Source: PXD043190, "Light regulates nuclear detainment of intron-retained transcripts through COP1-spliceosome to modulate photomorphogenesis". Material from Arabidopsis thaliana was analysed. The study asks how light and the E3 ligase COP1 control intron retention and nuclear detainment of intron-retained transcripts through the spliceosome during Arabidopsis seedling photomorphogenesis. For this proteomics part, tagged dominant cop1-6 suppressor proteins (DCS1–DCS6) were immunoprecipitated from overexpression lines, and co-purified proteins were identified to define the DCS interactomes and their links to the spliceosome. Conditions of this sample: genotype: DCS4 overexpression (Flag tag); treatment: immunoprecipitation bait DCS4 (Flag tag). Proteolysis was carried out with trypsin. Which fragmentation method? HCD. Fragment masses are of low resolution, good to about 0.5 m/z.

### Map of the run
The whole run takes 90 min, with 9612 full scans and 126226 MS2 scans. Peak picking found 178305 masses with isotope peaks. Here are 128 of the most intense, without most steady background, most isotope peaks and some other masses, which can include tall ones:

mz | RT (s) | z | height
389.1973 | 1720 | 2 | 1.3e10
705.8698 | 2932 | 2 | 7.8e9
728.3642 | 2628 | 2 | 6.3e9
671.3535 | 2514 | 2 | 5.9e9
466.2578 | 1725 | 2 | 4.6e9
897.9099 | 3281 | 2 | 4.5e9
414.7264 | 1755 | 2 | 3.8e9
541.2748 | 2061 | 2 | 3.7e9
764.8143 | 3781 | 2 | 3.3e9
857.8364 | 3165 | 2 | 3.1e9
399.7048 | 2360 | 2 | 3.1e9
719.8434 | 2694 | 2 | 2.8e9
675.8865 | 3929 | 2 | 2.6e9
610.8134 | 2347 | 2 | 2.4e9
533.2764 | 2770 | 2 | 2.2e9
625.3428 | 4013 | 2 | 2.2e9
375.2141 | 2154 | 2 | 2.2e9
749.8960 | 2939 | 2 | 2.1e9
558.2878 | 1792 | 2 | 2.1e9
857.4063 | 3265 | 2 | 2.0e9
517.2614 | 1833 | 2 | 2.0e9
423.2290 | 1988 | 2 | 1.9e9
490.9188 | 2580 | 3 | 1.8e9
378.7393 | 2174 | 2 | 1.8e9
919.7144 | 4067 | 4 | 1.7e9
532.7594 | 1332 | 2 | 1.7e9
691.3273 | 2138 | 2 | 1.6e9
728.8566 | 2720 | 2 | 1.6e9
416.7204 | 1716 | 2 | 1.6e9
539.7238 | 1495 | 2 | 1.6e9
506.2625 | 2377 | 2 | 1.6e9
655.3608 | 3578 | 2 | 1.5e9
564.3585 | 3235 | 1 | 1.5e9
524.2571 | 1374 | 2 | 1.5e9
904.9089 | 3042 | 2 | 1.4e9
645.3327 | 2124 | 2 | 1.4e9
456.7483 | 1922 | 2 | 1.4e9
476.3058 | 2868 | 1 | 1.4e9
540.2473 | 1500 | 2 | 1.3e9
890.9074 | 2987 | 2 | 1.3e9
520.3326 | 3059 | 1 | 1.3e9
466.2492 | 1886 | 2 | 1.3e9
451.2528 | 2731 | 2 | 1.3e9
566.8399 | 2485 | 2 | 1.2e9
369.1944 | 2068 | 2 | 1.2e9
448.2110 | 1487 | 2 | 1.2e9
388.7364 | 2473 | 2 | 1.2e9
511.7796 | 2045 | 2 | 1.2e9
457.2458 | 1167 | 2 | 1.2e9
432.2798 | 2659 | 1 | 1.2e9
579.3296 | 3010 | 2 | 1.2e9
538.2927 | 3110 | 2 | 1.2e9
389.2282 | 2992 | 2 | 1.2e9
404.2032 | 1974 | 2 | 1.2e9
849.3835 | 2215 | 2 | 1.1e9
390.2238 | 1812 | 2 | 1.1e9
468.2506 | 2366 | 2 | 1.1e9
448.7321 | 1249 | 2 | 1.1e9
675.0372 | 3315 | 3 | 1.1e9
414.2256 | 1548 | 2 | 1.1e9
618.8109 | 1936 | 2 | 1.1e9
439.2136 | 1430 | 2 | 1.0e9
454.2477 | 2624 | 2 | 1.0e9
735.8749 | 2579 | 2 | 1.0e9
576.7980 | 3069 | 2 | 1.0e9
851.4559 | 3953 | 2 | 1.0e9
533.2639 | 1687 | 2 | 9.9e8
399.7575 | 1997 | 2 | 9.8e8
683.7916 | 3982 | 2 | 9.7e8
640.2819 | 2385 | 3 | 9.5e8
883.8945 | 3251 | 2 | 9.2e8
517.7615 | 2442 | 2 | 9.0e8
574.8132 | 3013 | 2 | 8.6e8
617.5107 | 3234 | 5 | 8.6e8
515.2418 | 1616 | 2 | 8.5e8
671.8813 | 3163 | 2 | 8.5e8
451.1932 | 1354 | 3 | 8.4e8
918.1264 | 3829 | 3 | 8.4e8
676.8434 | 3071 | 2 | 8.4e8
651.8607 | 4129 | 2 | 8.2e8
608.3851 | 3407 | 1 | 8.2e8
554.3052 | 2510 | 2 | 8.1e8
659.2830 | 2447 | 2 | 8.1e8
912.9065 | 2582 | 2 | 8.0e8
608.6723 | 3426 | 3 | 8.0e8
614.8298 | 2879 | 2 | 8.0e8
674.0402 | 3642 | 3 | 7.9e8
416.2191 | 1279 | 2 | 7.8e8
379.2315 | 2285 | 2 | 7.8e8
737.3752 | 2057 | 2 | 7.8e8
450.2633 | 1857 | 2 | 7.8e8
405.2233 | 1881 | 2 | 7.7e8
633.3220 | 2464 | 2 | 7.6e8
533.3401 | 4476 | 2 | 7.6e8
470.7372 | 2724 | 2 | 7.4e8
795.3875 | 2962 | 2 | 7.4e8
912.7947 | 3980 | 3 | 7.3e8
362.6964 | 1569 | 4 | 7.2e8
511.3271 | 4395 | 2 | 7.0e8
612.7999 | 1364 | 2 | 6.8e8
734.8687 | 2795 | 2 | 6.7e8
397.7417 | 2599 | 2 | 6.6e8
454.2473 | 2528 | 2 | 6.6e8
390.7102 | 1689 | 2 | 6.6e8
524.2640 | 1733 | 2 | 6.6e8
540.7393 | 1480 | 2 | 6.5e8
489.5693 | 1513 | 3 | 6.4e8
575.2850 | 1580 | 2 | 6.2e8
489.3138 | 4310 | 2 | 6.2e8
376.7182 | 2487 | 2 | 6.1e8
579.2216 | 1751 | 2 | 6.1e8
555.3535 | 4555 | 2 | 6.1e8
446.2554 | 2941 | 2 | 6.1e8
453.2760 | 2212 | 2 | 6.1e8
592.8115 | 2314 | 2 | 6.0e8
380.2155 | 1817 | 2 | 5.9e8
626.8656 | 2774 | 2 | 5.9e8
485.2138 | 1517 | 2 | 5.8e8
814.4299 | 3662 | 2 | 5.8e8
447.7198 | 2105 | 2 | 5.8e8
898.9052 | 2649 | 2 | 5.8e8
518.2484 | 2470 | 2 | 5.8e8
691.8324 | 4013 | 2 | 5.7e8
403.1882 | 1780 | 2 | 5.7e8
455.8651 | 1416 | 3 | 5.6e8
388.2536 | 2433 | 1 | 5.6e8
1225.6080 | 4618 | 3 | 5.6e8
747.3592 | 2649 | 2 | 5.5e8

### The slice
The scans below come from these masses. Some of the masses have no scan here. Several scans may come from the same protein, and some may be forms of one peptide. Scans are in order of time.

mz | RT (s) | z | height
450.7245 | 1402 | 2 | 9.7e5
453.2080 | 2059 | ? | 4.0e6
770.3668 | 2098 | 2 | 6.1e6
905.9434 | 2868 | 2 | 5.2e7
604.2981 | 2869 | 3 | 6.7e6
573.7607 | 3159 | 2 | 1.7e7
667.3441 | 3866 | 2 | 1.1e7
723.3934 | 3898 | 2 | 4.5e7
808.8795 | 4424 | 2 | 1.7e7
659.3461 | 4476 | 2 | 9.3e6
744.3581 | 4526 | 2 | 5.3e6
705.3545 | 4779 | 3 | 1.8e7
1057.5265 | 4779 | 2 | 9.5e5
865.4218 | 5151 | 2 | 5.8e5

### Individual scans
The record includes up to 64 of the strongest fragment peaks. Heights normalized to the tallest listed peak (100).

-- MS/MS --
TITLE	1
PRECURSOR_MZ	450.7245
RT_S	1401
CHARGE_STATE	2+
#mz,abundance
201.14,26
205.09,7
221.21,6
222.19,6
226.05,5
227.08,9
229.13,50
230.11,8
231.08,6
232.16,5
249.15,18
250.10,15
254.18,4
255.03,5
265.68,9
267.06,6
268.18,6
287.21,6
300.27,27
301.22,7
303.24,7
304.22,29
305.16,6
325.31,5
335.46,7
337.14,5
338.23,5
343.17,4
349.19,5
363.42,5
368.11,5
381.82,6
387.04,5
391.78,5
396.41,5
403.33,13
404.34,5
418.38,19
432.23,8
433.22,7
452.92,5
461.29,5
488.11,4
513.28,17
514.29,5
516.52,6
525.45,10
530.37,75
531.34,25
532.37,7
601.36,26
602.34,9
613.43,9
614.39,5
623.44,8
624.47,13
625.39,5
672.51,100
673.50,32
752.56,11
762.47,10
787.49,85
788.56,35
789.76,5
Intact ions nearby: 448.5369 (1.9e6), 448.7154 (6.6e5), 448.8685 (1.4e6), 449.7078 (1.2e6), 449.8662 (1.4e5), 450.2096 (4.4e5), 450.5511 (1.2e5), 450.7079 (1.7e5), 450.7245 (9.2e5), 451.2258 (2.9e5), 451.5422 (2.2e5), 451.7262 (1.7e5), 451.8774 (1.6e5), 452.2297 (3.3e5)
Peaks accounted for:
672.51 y6
787.49 y7
530.37 y4
229.13 b2
788.56 y7 isotope
673.50 y6 isotope
304.22 y2
300.27 b3
601.36 y5
201.14 a2
531.34 y4 isotope
513.28 y4-NH3
265.68 y4++
602.34 y5 isotope
287.21 y2-NH3
514.29 y4-NH3 isotope
Rank 1: IDAAPEER, 0.99

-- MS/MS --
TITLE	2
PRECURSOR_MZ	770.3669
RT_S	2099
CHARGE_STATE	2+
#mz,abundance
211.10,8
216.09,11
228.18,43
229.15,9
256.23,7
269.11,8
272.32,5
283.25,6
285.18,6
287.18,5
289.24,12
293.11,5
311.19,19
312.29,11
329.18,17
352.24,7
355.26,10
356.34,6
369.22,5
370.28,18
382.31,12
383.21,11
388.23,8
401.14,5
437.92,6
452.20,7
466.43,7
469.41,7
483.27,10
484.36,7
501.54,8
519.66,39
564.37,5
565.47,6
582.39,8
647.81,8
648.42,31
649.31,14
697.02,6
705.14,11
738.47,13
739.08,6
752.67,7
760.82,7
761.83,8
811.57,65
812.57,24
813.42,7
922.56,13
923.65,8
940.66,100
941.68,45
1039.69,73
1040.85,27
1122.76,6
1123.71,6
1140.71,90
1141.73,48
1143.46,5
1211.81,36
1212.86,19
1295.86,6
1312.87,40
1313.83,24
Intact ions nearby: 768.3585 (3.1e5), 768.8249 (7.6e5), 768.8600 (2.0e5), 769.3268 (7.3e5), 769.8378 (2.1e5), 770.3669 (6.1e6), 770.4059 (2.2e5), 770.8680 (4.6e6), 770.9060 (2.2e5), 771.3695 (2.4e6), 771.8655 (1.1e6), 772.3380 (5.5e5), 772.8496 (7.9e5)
Peaks accounted for:
940.66 y7
1140.71 y9
1039.69 y8
811.57 y6
1141.73 y9 isotope
941.68 y7 isotope
228.18 b2
1312.87 y11
519.66 y4
1211.81 y10
648.42 y5
1040.85 y8 isotope
812.57 y6 isotope
1313.83 y11 isotope
311.19 b3-H2O
1212.86 y10 isotope
329.18 b3
649.31 y5 isotope
922.56 y7-H2O
382.31 b4-H2O
289.24 y2
705.14 y12-H2O++
483.27 b5-H2O
582.39 b6-H2O
211.10 b2-NH3
923.65 y7-H2O isotope
1295.86 y11-NH3
272.32 y2-NH3
Rank 1: INTATVEYETENR, 0.99

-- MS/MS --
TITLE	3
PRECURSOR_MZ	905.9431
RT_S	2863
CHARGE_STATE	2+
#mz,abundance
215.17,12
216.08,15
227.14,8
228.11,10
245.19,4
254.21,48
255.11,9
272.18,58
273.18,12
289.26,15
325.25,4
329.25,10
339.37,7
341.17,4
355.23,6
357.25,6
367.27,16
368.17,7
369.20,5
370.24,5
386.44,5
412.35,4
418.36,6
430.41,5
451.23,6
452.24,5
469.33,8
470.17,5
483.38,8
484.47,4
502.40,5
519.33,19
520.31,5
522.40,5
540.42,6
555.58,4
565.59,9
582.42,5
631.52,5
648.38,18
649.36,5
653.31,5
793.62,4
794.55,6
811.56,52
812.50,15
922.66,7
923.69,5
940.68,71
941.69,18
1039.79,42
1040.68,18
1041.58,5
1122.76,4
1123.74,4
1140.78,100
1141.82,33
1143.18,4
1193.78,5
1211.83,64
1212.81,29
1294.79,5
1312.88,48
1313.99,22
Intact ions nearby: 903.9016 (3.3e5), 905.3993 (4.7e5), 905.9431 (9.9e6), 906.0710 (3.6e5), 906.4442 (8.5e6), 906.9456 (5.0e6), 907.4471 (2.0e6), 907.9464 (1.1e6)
Compared with scan 2, this peptide measures about 271.15 Da heavier. The peaks in common include that scan's y4, y5, y6, y7, y8, y9, y10 and y11.
Peaks accounted for:
1140.78 y9
940.68 y7
1211.83 y10
272.18 b3
811.56 y6
1312.88 y11
254.21 b3-H2O
1039.79 y8
1141.82 y9 isotope
1212.81 y10 isotope
1313.99 y11 isotope
519.33 y4
941.69 y7 isotope
1040.68 y8 isotope
648.38 y5
367.27 b4-H2O
812.50 y6 isotope
289.26 y2
922.66 y7-H2O
418.36 y3
794.55 y6-NH3
1193.78 y10-H2O
1294.79 y11-H2O
649.36 y5 isotope
502.40 y4-NH3
582.42 b6-H2O
631.52 y5-NH3
520.31 y4 isotope
1123.74 y9-NH3
793.62 y6-H2O
1122.76 y9-H2O
Rank 1: GITINTATVEYETENR, 0.99

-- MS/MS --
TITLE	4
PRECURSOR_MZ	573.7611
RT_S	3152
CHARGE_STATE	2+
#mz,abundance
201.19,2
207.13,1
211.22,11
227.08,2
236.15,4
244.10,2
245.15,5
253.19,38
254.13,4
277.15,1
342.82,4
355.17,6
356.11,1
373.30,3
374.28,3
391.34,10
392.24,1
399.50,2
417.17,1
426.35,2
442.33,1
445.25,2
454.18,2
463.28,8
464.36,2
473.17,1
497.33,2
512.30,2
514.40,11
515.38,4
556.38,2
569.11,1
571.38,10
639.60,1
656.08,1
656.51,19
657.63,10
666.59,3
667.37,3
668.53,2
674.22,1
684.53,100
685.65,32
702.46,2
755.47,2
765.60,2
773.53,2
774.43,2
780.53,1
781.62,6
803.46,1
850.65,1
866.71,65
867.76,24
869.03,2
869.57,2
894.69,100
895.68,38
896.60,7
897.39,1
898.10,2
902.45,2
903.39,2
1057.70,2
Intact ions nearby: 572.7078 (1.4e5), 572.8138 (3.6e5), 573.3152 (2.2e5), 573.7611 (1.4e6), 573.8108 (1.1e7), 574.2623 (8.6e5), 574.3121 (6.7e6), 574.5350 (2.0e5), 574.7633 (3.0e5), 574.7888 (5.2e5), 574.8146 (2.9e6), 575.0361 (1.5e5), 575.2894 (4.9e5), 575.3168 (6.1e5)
Peaks accounted for:
355.17 b3-H2O
374.28 y3
373.30 b3
Rank 1: EDQVDDAELL, 0.98

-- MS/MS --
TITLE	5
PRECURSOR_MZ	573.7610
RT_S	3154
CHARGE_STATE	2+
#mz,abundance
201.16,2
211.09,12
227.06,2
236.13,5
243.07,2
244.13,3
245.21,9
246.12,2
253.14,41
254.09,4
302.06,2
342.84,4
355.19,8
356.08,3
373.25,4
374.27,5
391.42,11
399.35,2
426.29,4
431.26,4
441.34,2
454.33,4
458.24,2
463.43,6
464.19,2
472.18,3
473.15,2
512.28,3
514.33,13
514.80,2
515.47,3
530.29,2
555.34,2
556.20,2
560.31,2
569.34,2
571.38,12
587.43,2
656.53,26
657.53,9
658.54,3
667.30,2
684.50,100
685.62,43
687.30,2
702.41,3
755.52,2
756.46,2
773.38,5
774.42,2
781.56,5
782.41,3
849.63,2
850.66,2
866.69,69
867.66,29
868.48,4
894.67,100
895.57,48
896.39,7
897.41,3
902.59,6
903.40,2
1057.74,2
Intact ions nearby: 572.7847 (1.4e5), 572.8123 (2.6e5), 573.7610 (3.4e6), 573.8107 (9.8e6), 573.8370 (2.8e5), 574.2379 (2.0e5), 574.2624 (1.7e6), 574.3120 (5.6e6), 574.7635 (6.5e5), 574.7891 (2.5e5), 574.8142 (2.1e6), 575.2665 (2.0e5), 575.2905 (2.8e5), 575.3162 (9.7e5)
Peaks accounted for:
245.21 b2 or y2
355.19 b3-H2O
902.59 y8
374.27 y3
773.38 b7
373.25 b3
454.33 b4-H2O
702.41 b6
472.18 b4
356.08 b3-H2O isotope
587.43 b5
903.40 y8 isotope
569.34 b5-H2O
Rank 1: EDQVDDAELL, 0.99

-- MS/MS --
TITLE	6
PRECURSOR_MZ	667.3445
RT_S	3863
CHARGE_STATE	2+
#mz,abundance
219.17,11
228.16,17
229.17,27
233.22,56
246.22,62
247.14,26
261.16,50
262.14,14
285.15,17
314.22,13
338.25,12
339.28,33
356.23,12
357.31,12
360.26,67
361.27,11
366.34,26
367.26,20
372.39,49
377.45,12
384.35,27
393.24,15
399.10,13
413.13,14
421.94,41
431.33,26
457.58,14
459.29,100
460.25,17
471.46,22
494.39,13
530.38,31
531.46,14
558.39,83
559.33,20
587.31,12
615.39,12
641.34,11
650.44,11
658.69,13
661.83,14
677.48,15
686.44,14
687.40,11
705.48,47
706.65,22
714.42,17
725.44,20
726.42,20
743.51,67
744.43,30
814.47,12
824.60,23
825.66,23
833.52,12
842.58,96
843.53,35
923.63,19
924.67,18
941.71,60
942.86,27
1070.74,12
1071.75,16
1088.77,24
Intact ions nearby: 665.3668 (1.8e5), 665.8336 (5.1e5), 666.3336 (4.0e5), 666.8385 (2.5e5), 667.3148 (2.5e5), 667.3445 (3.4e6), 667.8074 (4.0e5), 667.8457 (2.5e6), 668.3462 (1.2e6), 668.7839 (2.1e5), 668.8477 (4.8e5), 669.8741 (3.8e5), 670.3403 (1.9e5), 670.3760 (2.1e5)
Peaks accounted for:
842.58 b8
743.51 b7
246.22 y2
941.71 b9
843.53 b8 isotope
744.43 b7 isotope
384.35 b4
942.86 b9 isotope
366.34 b4-H2O
1088.77 b10
824.60 b8-H2O
725.44 b7-H2O
923.63 b9-H2O
1071.75 b10-NH3
393.24 y3
658.69 precursor-H2O++
1070.74 b10-H2O
Rank 1: QVGVPDM[Oxidation]VVFLN, 0.99

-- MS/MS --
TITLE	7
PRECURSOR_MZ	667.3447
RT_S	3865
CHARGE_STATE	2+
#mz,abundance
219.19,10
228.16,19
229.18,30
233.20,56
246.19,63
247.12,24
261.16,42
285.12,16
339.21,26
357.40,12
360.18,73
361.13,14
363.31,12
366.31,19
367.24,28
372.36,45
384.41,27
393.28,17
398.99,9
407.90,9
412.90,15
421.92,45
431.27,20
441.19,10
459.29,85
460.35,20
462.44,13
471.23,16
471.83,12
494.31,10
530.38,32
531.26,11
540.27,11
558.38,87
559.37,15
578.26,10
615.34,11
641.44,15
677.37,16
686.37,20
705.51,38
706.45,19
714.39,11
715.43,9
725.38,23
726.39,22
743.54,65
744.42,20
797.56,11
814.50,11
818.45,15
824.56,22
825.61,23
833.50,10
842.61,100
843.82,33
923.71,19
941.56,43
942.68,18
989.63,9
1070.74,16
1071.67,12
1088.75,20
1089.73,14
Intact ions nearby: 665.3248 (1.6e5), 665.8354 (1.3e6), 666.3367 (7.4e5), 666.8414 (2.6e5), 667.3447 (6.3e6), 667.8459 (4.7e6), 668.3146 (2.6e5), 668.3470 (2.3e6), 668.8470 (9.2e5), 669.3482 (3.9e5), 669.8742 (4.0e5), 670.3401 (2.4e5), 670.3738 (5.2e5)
Same precursor as scan 6 and at about the same time. Recurring here: that scan's b4, b7, b8, b9, b10, y2 and y3.
Peaks accounted for:
842.61 b8
743.54 b7
246.19 y2
941.56 b9
384.41 b4
825.61 b8-NH3
824.56 b8-H2O
1088.75 b10
744.42 b7 isotope
366.31 b4-H2O
923.71 b9-H2O
942.68 b9 isotope
393.28 y3
1070.74 b10-H2O
Rank 1: QVGVPDM[Oxidation]VVFLN, 0.99

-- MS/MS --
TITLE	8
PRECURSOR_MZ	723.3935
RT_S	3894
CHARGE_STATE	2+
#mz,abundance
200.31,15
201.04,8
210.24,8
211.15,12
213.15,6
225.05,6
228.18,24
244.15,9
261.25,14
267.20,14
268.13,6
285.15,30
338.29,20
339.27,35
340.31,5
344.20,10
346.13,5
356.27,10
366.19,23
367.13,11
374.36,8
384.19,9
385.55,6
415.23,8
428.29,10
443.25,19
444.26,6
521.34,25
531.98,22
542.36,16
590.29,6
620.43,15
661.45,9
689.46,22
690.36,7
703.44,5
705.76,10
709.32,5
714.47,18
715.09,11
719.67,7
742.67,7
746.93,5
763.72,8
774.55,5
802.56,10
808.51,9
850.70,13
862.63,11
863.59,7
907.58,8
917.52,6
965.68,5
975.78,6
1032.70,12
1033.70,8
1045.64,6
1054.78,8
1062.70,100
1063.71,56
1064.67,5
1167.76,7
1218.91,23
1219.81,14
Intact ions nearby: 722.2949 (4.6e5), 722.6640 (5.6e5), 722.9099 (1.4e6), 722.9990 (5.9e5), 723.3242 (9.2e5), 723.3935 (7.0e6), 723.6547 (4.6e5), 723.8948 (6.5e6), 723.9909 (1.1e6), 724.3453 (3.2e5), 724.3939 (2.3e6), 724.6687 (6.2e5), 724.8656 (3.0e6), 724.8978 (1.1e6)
Peaks accounted for:
1062.70 y9
1063.71 y9 isotope
285.15 b3
521.34 y4
228.18 b2
366.19 b4-H2O
1218.91 y11
531.98 y9++
714.47 precursor-H2O++
200.31 a2
620.43 y5
1219.81 y11 isotope
261.25 y2
267.20 b3-H2O
850.70 y7
211.15 b2-NH3
356.27 a4 or y3-H2O
384.19 b4
808.51 b8-H2O
244.15 y2-NH3
907.58 b9-H2O
374.36 y3
210.24 b2-H2O
719.67 y6
1167.76 b11-H2O
1045.64 y9-NH3
709.32 b7-H2O
965.68 y8
Rank 1: QVGVPDMVVFLNK, 0.99

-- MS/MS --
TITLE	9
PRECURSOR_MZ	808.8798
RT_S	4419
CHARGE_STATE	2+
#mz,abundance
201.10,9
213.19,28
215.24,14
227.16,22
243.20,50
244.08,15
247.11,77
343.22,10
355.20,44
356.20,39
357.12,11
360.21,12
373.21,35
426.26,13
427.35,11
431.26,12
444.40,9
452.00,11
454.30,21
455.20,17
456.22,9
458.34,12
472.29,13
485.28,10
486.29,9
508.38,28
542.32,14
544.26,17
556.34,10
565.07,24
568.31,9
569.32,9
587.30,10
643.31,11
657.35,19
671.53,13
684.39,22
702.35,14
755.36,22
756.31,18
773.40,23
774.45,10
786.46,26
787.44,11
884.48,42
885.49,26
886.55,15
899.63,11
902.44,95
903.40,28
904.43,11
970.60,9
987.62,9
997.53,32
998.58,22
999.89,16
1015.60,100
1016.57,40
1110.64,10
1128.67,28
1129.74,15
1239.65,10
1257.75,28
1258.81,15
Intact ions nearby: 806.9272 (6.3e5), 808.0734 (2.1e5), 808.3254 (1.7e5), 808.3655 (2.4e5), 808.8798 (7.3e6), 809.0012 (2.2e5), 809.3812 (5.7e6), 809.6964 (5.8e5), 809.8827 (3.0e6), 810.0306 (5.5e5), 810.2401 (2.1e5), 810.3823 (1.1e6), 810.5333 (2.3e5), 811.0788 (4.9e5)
Relative to scan 5, this peptide measures about 470.24 Da heavier. Shared peaks include scan 5's b3, b4, b5, b6 and b7.
Peaks accounted for:
1015.60 b9
902.44 b8
247.11 y2
355.20 b3-H2O
884.48 b8-H2O
1016.57 b9 isotope
373.21 b3
997.53 b9-H2O
1128.67 b10
903.40 b8 isotope
1257.75 b11
885.49 b8-H2O isotope
773.40 b7
684.39 b6-H2O
227.16 b2-H2O
998.58 b9-H2O isotope
755.36 b7-H2O
454.30 b4-H2O
1129.74 b10 isotope
1258.81 b11 isotope
702.35 b6
472.29 b4
360.21 y3
587.30 b5
1239.65 b11-H2O
774.45 b7 isotope
1110.64 b10-H2O
444.40 a4
Rank 1: EDQVDDAELLELVE, 0.99

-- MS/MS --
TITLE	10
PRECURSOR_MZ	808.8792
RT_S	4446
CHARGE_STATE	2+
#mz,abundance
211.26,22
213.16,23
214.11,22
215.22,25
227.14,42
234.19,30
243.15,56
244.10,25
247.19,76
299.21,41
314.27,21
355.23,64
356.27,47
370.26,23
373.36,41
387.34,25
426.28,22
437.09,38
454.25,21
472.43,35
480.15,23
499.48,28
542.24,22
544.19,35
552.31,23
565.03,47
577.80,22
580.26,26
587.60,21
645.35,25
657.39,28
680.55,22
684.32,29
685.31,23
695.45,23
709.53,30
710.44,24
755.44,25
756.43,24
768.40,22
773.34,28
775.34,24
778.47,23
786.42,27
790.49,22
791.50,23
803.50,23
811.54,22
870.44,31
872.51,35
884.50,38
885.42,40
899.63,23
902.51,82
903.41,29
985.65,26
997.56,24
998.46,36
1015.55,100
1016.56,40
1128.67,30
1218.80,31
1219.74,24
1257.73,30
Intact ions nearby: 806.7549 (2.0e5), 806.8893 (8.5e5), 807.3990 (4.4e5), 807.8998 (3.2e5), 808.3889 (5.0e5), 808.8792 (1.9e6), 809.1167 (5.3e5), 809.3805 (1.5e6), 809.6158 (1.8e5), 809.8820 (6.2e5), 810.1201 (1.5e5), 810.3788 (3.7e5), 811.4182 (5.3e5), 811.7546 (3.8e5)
The same precursor as scan 9 and at about the same time. Shared peaks include scan 9's b3, b4, b7, b8, b9, b10, b11 and y2.
Peaks accounted for:
1015.55 b9
902.51 b8
247.19 y2
355.23 b3-H2O
227.14 b2-H2O
373.36 b3
885.42 b8-NH3
1016.56 b9 isotope
884.50 b8-H2O
472.43 b4
1257.73 b11
1128.67 b10
903.41 b8 isotope
684.32 b6-H2O
773.34 b7
755.44 b7-H2O
997.56 b9-H2O
454.25 b4-H2O
Rank 1: EDQVDDAELLELVE, 0.99

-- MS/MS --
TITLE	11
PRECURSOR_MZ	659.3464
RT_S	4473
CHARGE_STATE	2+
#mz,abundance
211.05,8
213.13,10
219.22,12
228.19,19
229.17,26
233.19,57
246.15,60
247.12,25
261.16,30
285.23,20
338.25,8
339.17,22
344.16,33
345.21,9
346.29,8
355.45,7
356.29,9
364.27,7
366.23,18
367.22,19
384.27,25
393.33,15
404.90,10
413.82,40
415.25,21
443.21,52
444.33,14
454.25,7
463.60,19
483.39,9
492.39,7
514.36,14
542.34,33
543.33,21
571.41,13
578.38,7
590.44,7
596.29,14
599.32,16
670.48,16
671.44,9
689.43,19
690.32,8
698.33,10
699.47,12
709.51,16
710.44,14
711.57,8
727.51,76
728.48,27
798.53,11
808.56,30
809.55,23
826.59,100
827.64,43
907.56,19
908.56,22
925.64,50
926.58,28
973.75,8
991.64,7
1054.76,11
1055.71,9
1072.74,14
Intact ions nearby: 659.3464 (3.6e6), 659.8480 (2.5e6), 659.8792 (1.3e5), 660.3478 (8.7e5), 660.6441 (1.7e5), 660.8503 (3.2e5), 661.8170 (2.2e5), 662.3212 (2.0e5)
Against scan 6, the neutral mass is about 16.00 Da lighter. The peaks in common include that scan's b4, y2 and y3. Shifted by that mass: scan 6's b7 to 727.51, b8 to 826.59, b9 to 925.64, b10 to 1072.74.
Peaks accounted for:
826.59 b8
727.51 b7
246.15 y2
925.64 b9
827.64 b8 isotope
808.56 b8-H2O
926.58 b9 isotope
728.48 b7 isotope
229.17 y2-NH3
384.27 b4
908.56 b9-NH3
285.23 b3
907.56 b9-H2O
367.22 b4-NH3
228.19 b2
366.23 b4-H2O
709.51 b7-H2O
393.33 y3
596.29 b6
1072.74 b10
1054.76 b10-H2O
356.29 a4
1055.71 b10-H2O isotope
211.05 b2-NH3
492.39 y4
578.38 b6-H2O
Rank 1: QVGVPDMVVFLN, 0.99

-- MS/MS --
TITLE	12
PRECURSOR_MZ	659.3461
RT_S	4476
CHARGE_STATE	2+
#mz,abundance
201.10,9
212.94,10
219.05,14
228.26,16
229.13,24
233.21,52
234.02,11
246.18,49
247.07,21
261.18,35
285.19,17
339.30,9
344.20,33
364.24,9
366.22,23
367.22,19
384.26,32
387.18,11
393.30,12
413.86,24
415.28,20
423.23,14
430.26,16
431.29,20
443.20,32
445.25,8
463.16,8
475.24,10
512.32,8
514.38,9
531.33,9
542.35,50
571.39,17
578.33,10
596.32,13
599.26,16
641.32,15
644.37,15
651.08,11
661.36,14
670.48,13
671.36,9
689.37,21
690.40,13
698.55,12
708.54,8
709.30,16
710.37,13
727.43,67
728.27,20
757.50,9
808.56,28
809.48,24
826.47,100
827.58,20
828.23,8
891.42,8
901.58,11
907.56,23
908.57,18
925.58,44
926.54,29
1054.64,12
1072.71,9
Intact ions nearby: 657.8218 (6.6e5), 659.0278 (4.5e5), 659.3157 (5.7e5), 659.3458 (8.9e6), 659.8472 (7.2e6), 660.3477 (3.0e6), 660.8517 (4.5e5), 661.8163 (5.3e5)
The same precursor as scan 11 and at about the same time. Recurring here: scan 11's b3, b4, b6, b7, b8, b9, y2 and y3.
Peaks accounted for:
826.47 b8
727.43 b7
246.18 y2
925.58 b9
384.26 b4
926.54 b9 isotope
229.13 y2-NH3
366.22 b4-H2O
907.56 b9-H2O
827.58 b8 isotope
728.27 b7 isotope
285.19 b3
709.30 b7-H2O
228.26 b2
596.32 b6
393.30 y3
1054.64 b10-H2O
578.33 b6-H2O
Rank 1: QVGVPDMVVFLN, 0.99

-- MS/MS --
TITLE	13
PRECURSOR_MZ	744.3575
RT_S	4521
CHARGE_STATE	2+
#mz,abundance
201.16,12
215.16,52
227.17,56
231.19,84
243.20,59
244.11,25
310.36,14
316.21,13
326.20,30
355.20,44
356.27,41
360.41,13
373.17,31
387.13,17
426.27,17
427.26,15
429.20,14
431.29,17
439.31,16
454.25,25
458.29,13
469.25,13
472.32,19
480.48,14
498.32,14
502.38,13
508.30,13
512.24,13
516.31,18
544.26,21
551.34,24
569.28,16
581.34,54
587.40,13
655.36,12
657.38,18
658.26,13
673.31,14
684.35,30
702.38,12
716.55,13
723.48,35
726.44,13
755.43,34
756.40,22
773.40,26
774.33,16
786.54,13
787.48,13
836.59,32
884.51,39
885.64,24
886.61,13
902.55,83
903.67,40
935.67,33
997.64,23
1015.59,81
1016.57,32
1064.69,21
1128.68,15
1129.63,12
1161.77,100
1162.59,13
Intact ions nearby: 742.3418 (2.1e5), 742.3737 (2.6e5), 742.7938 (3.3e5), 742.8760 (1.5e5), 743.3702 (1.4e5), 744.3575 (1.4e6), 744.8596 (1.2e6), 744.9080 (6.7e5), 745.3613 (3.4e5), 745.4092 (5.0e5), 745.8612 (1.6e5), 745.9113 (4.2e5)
Relative to scan 10, this peptide measures about 129.04 Da lighter. The peaks in common include that scan's b3, b4, b7, b8, b9 and b10.
Peaks accounted for:
231.19 y2
902.55 b8
1015.59 b9
227.17 b2-H2O
355.20 b3-H2O
903.67 b8 isotope
1016.57 y9
373.17 b3
684.35 b6-H2O
773.40 b7
454.25 b4-H2O
472.32 b4
569.28 b5-H2O
774.33 b7 isotope
1128.68 b10
786.54 y7
360.41 y3
587.40 b5
1129.63 b10 isotope
702.38 b6
Rank 1: EDQVDDAELLELV, 0.99

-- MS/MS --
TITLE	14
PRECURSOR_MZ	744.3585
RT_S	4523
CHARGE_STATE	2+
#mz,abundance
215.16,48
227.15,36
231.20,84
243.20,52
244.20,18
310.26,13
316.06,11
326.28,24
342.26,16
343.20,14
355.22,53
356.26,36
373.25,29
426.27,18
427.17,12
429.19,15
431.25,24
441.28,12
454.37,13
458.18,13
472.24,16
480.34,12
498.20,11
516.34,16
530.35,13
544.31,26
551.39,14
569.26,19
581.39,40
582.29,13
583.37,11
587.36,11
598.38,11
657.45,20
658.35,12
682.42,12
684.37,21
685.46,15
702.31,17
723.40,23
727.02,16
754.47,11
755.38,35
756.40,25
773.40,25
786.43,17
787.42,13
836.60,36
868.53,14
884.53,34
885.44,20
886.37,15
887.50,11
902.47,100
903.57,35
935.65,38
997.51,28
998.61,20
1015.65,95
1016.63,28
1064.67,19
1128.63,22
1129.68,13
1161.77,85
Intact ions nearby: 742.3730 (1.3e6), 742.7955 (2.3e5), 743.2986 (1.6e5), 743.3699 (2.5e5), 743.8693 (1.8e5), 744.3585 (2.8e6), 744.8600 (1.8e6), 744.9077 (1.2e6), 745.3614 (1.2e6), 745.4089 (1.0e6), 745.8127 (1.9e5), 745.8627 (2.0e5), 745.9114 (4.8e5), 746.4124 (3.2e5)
The same precursor as scan 13 and at about the same time. Recurring here: scan 13's b6, b7, b8, b9, b10, y2, y7 and y9.
Peaks accounted for:
902.47 b8
1015.65 b9
231.20 y2
355.22 b3-H2O
227.15 b2-H2O
903.57 b8 isotope
755.38 b7-H2O
373.25 b3
997.51 b9-H2O
1016.63 y9
773.40 b7
1128.63 b10
684.37 b6-H2O
569.26 b5-H2O
702.31 b6
786.43 y7
472.24 b4
342.26 y3-H2O
1129.68 b10 isotope
454.37 b4-H2O
587.36 b5
Rank 1: EDQVDDAELLELV, 0.99

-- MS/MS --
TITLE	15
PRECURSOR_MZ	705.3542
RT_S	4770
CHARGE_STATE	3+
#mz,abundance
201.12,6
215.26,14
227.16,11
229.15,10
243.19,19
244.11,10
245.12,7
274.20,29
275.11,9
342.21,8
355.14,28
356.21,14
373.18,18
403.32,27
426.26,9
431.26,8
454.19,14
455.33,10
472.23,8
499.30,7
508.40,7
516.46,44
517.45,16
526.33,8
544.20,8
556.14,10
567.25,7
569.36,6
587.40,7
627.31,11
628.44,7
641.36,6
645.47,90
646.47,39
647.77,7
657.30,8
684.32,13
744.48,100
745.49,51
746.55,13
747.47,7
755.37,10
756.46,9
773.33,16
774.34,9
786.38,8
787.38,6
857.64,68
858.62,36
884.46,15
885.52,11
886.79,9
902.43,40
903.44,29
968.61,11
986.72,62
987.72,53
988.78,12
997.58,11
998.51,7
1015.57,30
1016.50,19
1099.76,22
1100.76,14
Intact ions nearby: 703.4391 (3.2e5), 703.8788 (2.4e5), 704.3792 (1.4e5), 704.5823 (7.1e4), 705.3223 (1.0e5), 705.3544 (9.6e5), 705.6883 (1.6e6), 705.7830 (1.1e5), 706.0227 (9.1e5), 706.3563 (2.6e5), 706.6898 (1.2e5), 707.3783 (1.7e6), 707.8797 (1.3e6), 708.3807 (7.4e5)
Compared with scan 9, the neutral mass is about 497.30 Da heavier. Shared peaks include that scan's b3, b4, b5, b7, b8 and b9. Shifted by that mass: scan 9's y2 to 744.48 (y6 here), y3 to 857.64 (y7 here).
Peaks accounted for:
744.48 y6
645.47 y5
857.64 y7
986.72 y8
745.49 y6 isotope
516.46 y4
902.43 b8
646.47 y5 isotope
858.62 y7 isotope
1015.57 b9
274.20 y2
903.44 b8 isotope
355.14 b3-H2O
403.32 y3
1099.76 y9
1016.50 b9 isotope
373.18 b3
517.45 y4 isotope
773.33 b7
884.46 b8-H2O
454.19 b4-H2O
1100.76 y9 isotope
684.32 b6-H2O
227.16 b2-H2O
968.61 y8-H2O
755.37 b7-H2O
774.34 b7 isotope
472.23 b4
587.40 b5
508.40 b9++
569.36 b5-H2O
Rank 1: EDQVDDAELLELVELEVR, 0.99

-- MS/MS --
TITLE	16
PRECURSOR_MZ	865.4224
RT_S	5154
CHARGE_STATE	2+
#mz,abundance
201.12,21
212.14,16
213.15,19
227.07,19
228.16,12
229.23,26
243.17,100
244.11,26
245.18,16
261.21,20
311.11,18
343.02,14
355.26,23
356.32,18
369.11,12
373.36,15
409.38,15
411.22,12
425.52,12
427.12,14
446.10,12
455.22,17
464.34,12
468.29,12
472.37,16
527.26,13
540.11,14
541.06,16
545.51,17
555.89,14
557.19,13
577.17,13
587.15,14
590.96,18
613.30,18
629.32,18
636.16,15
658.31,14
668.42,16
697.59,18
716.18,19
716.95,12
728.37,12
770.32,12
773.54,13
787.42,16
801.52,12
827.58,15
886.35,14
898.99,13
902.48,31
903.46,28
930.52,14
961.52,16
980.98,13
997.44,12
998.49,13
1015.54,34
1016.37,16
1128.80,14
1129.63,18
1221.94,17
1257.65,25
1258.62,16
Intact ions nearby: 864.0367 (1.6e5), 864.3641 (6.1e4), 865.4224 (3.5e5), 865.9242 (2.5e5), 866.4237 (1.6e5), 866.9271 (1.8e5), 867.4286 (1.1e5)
Relative to scan 9, this peptide measures about 113.09 Da heavier. Recurring here: that scan's b3, b4, b8, b9 and b11.
Peaks accounted for:
243.17 y2-H2O
1015.54 b9
902.48 b8
1257.65 b11
355.26 b3-H2O
261.21 y2
227.07 b2-H2O
455.22 b4-NH3
472.37 b4
1258.62 b11 isotope
245.18 b2
1016.37 b9 isotope
373.36 b3
998.49 b9-NH3
997.44 b9-H2O
Rank 1: EDQVDDAELLELVEL, 0.99

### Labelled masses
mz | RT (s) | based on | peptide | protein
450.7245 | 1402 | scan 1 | IDAAPEER | TUFA
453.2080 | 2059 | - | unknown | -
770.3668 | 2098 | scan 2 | INTATVEYETENR | TUFA
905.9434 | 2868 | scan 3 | GITINTATVEYETENR | TUFA
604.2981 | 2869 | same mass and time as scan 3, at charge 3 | GITINTATVEYETENR | TUFA
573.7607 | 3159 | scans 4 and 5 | EDQVDDAELL | TUFA
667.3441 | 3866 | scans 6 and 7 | QVGVPDM[Oxidation]VVFLN | TUFA
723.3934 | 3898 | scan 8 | QVGVPDMVVFLNK | TUFA
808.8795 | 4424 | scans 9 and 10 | EDQVDDAELLELVE | TUFA
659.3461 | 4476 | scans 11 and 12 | QVGVPDMVVFLN | TUFA
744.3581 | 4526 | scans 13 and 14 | EDQVDDAELLELV | TUFA
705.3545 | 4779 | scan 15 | EDQVDDAELLELVELEVR | TUFA
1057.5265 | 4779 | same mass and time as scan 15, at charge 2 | EDQVDDAELLELVELEVR | TUFA
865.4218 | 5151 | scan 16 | EDQVDDAELLELVEL | TUFA

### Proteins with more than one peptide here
- Scans 1, 2, 3, 4, 5, 6, 7, 8, 9, 10, 11, 12, 13, 14, 15 and 16: 10 peptides of Elongation factor Tu, chloroplastic (TUFA, P17745). These scans cover residues 117-124, 127-142 and 192-222 of its 476 residues.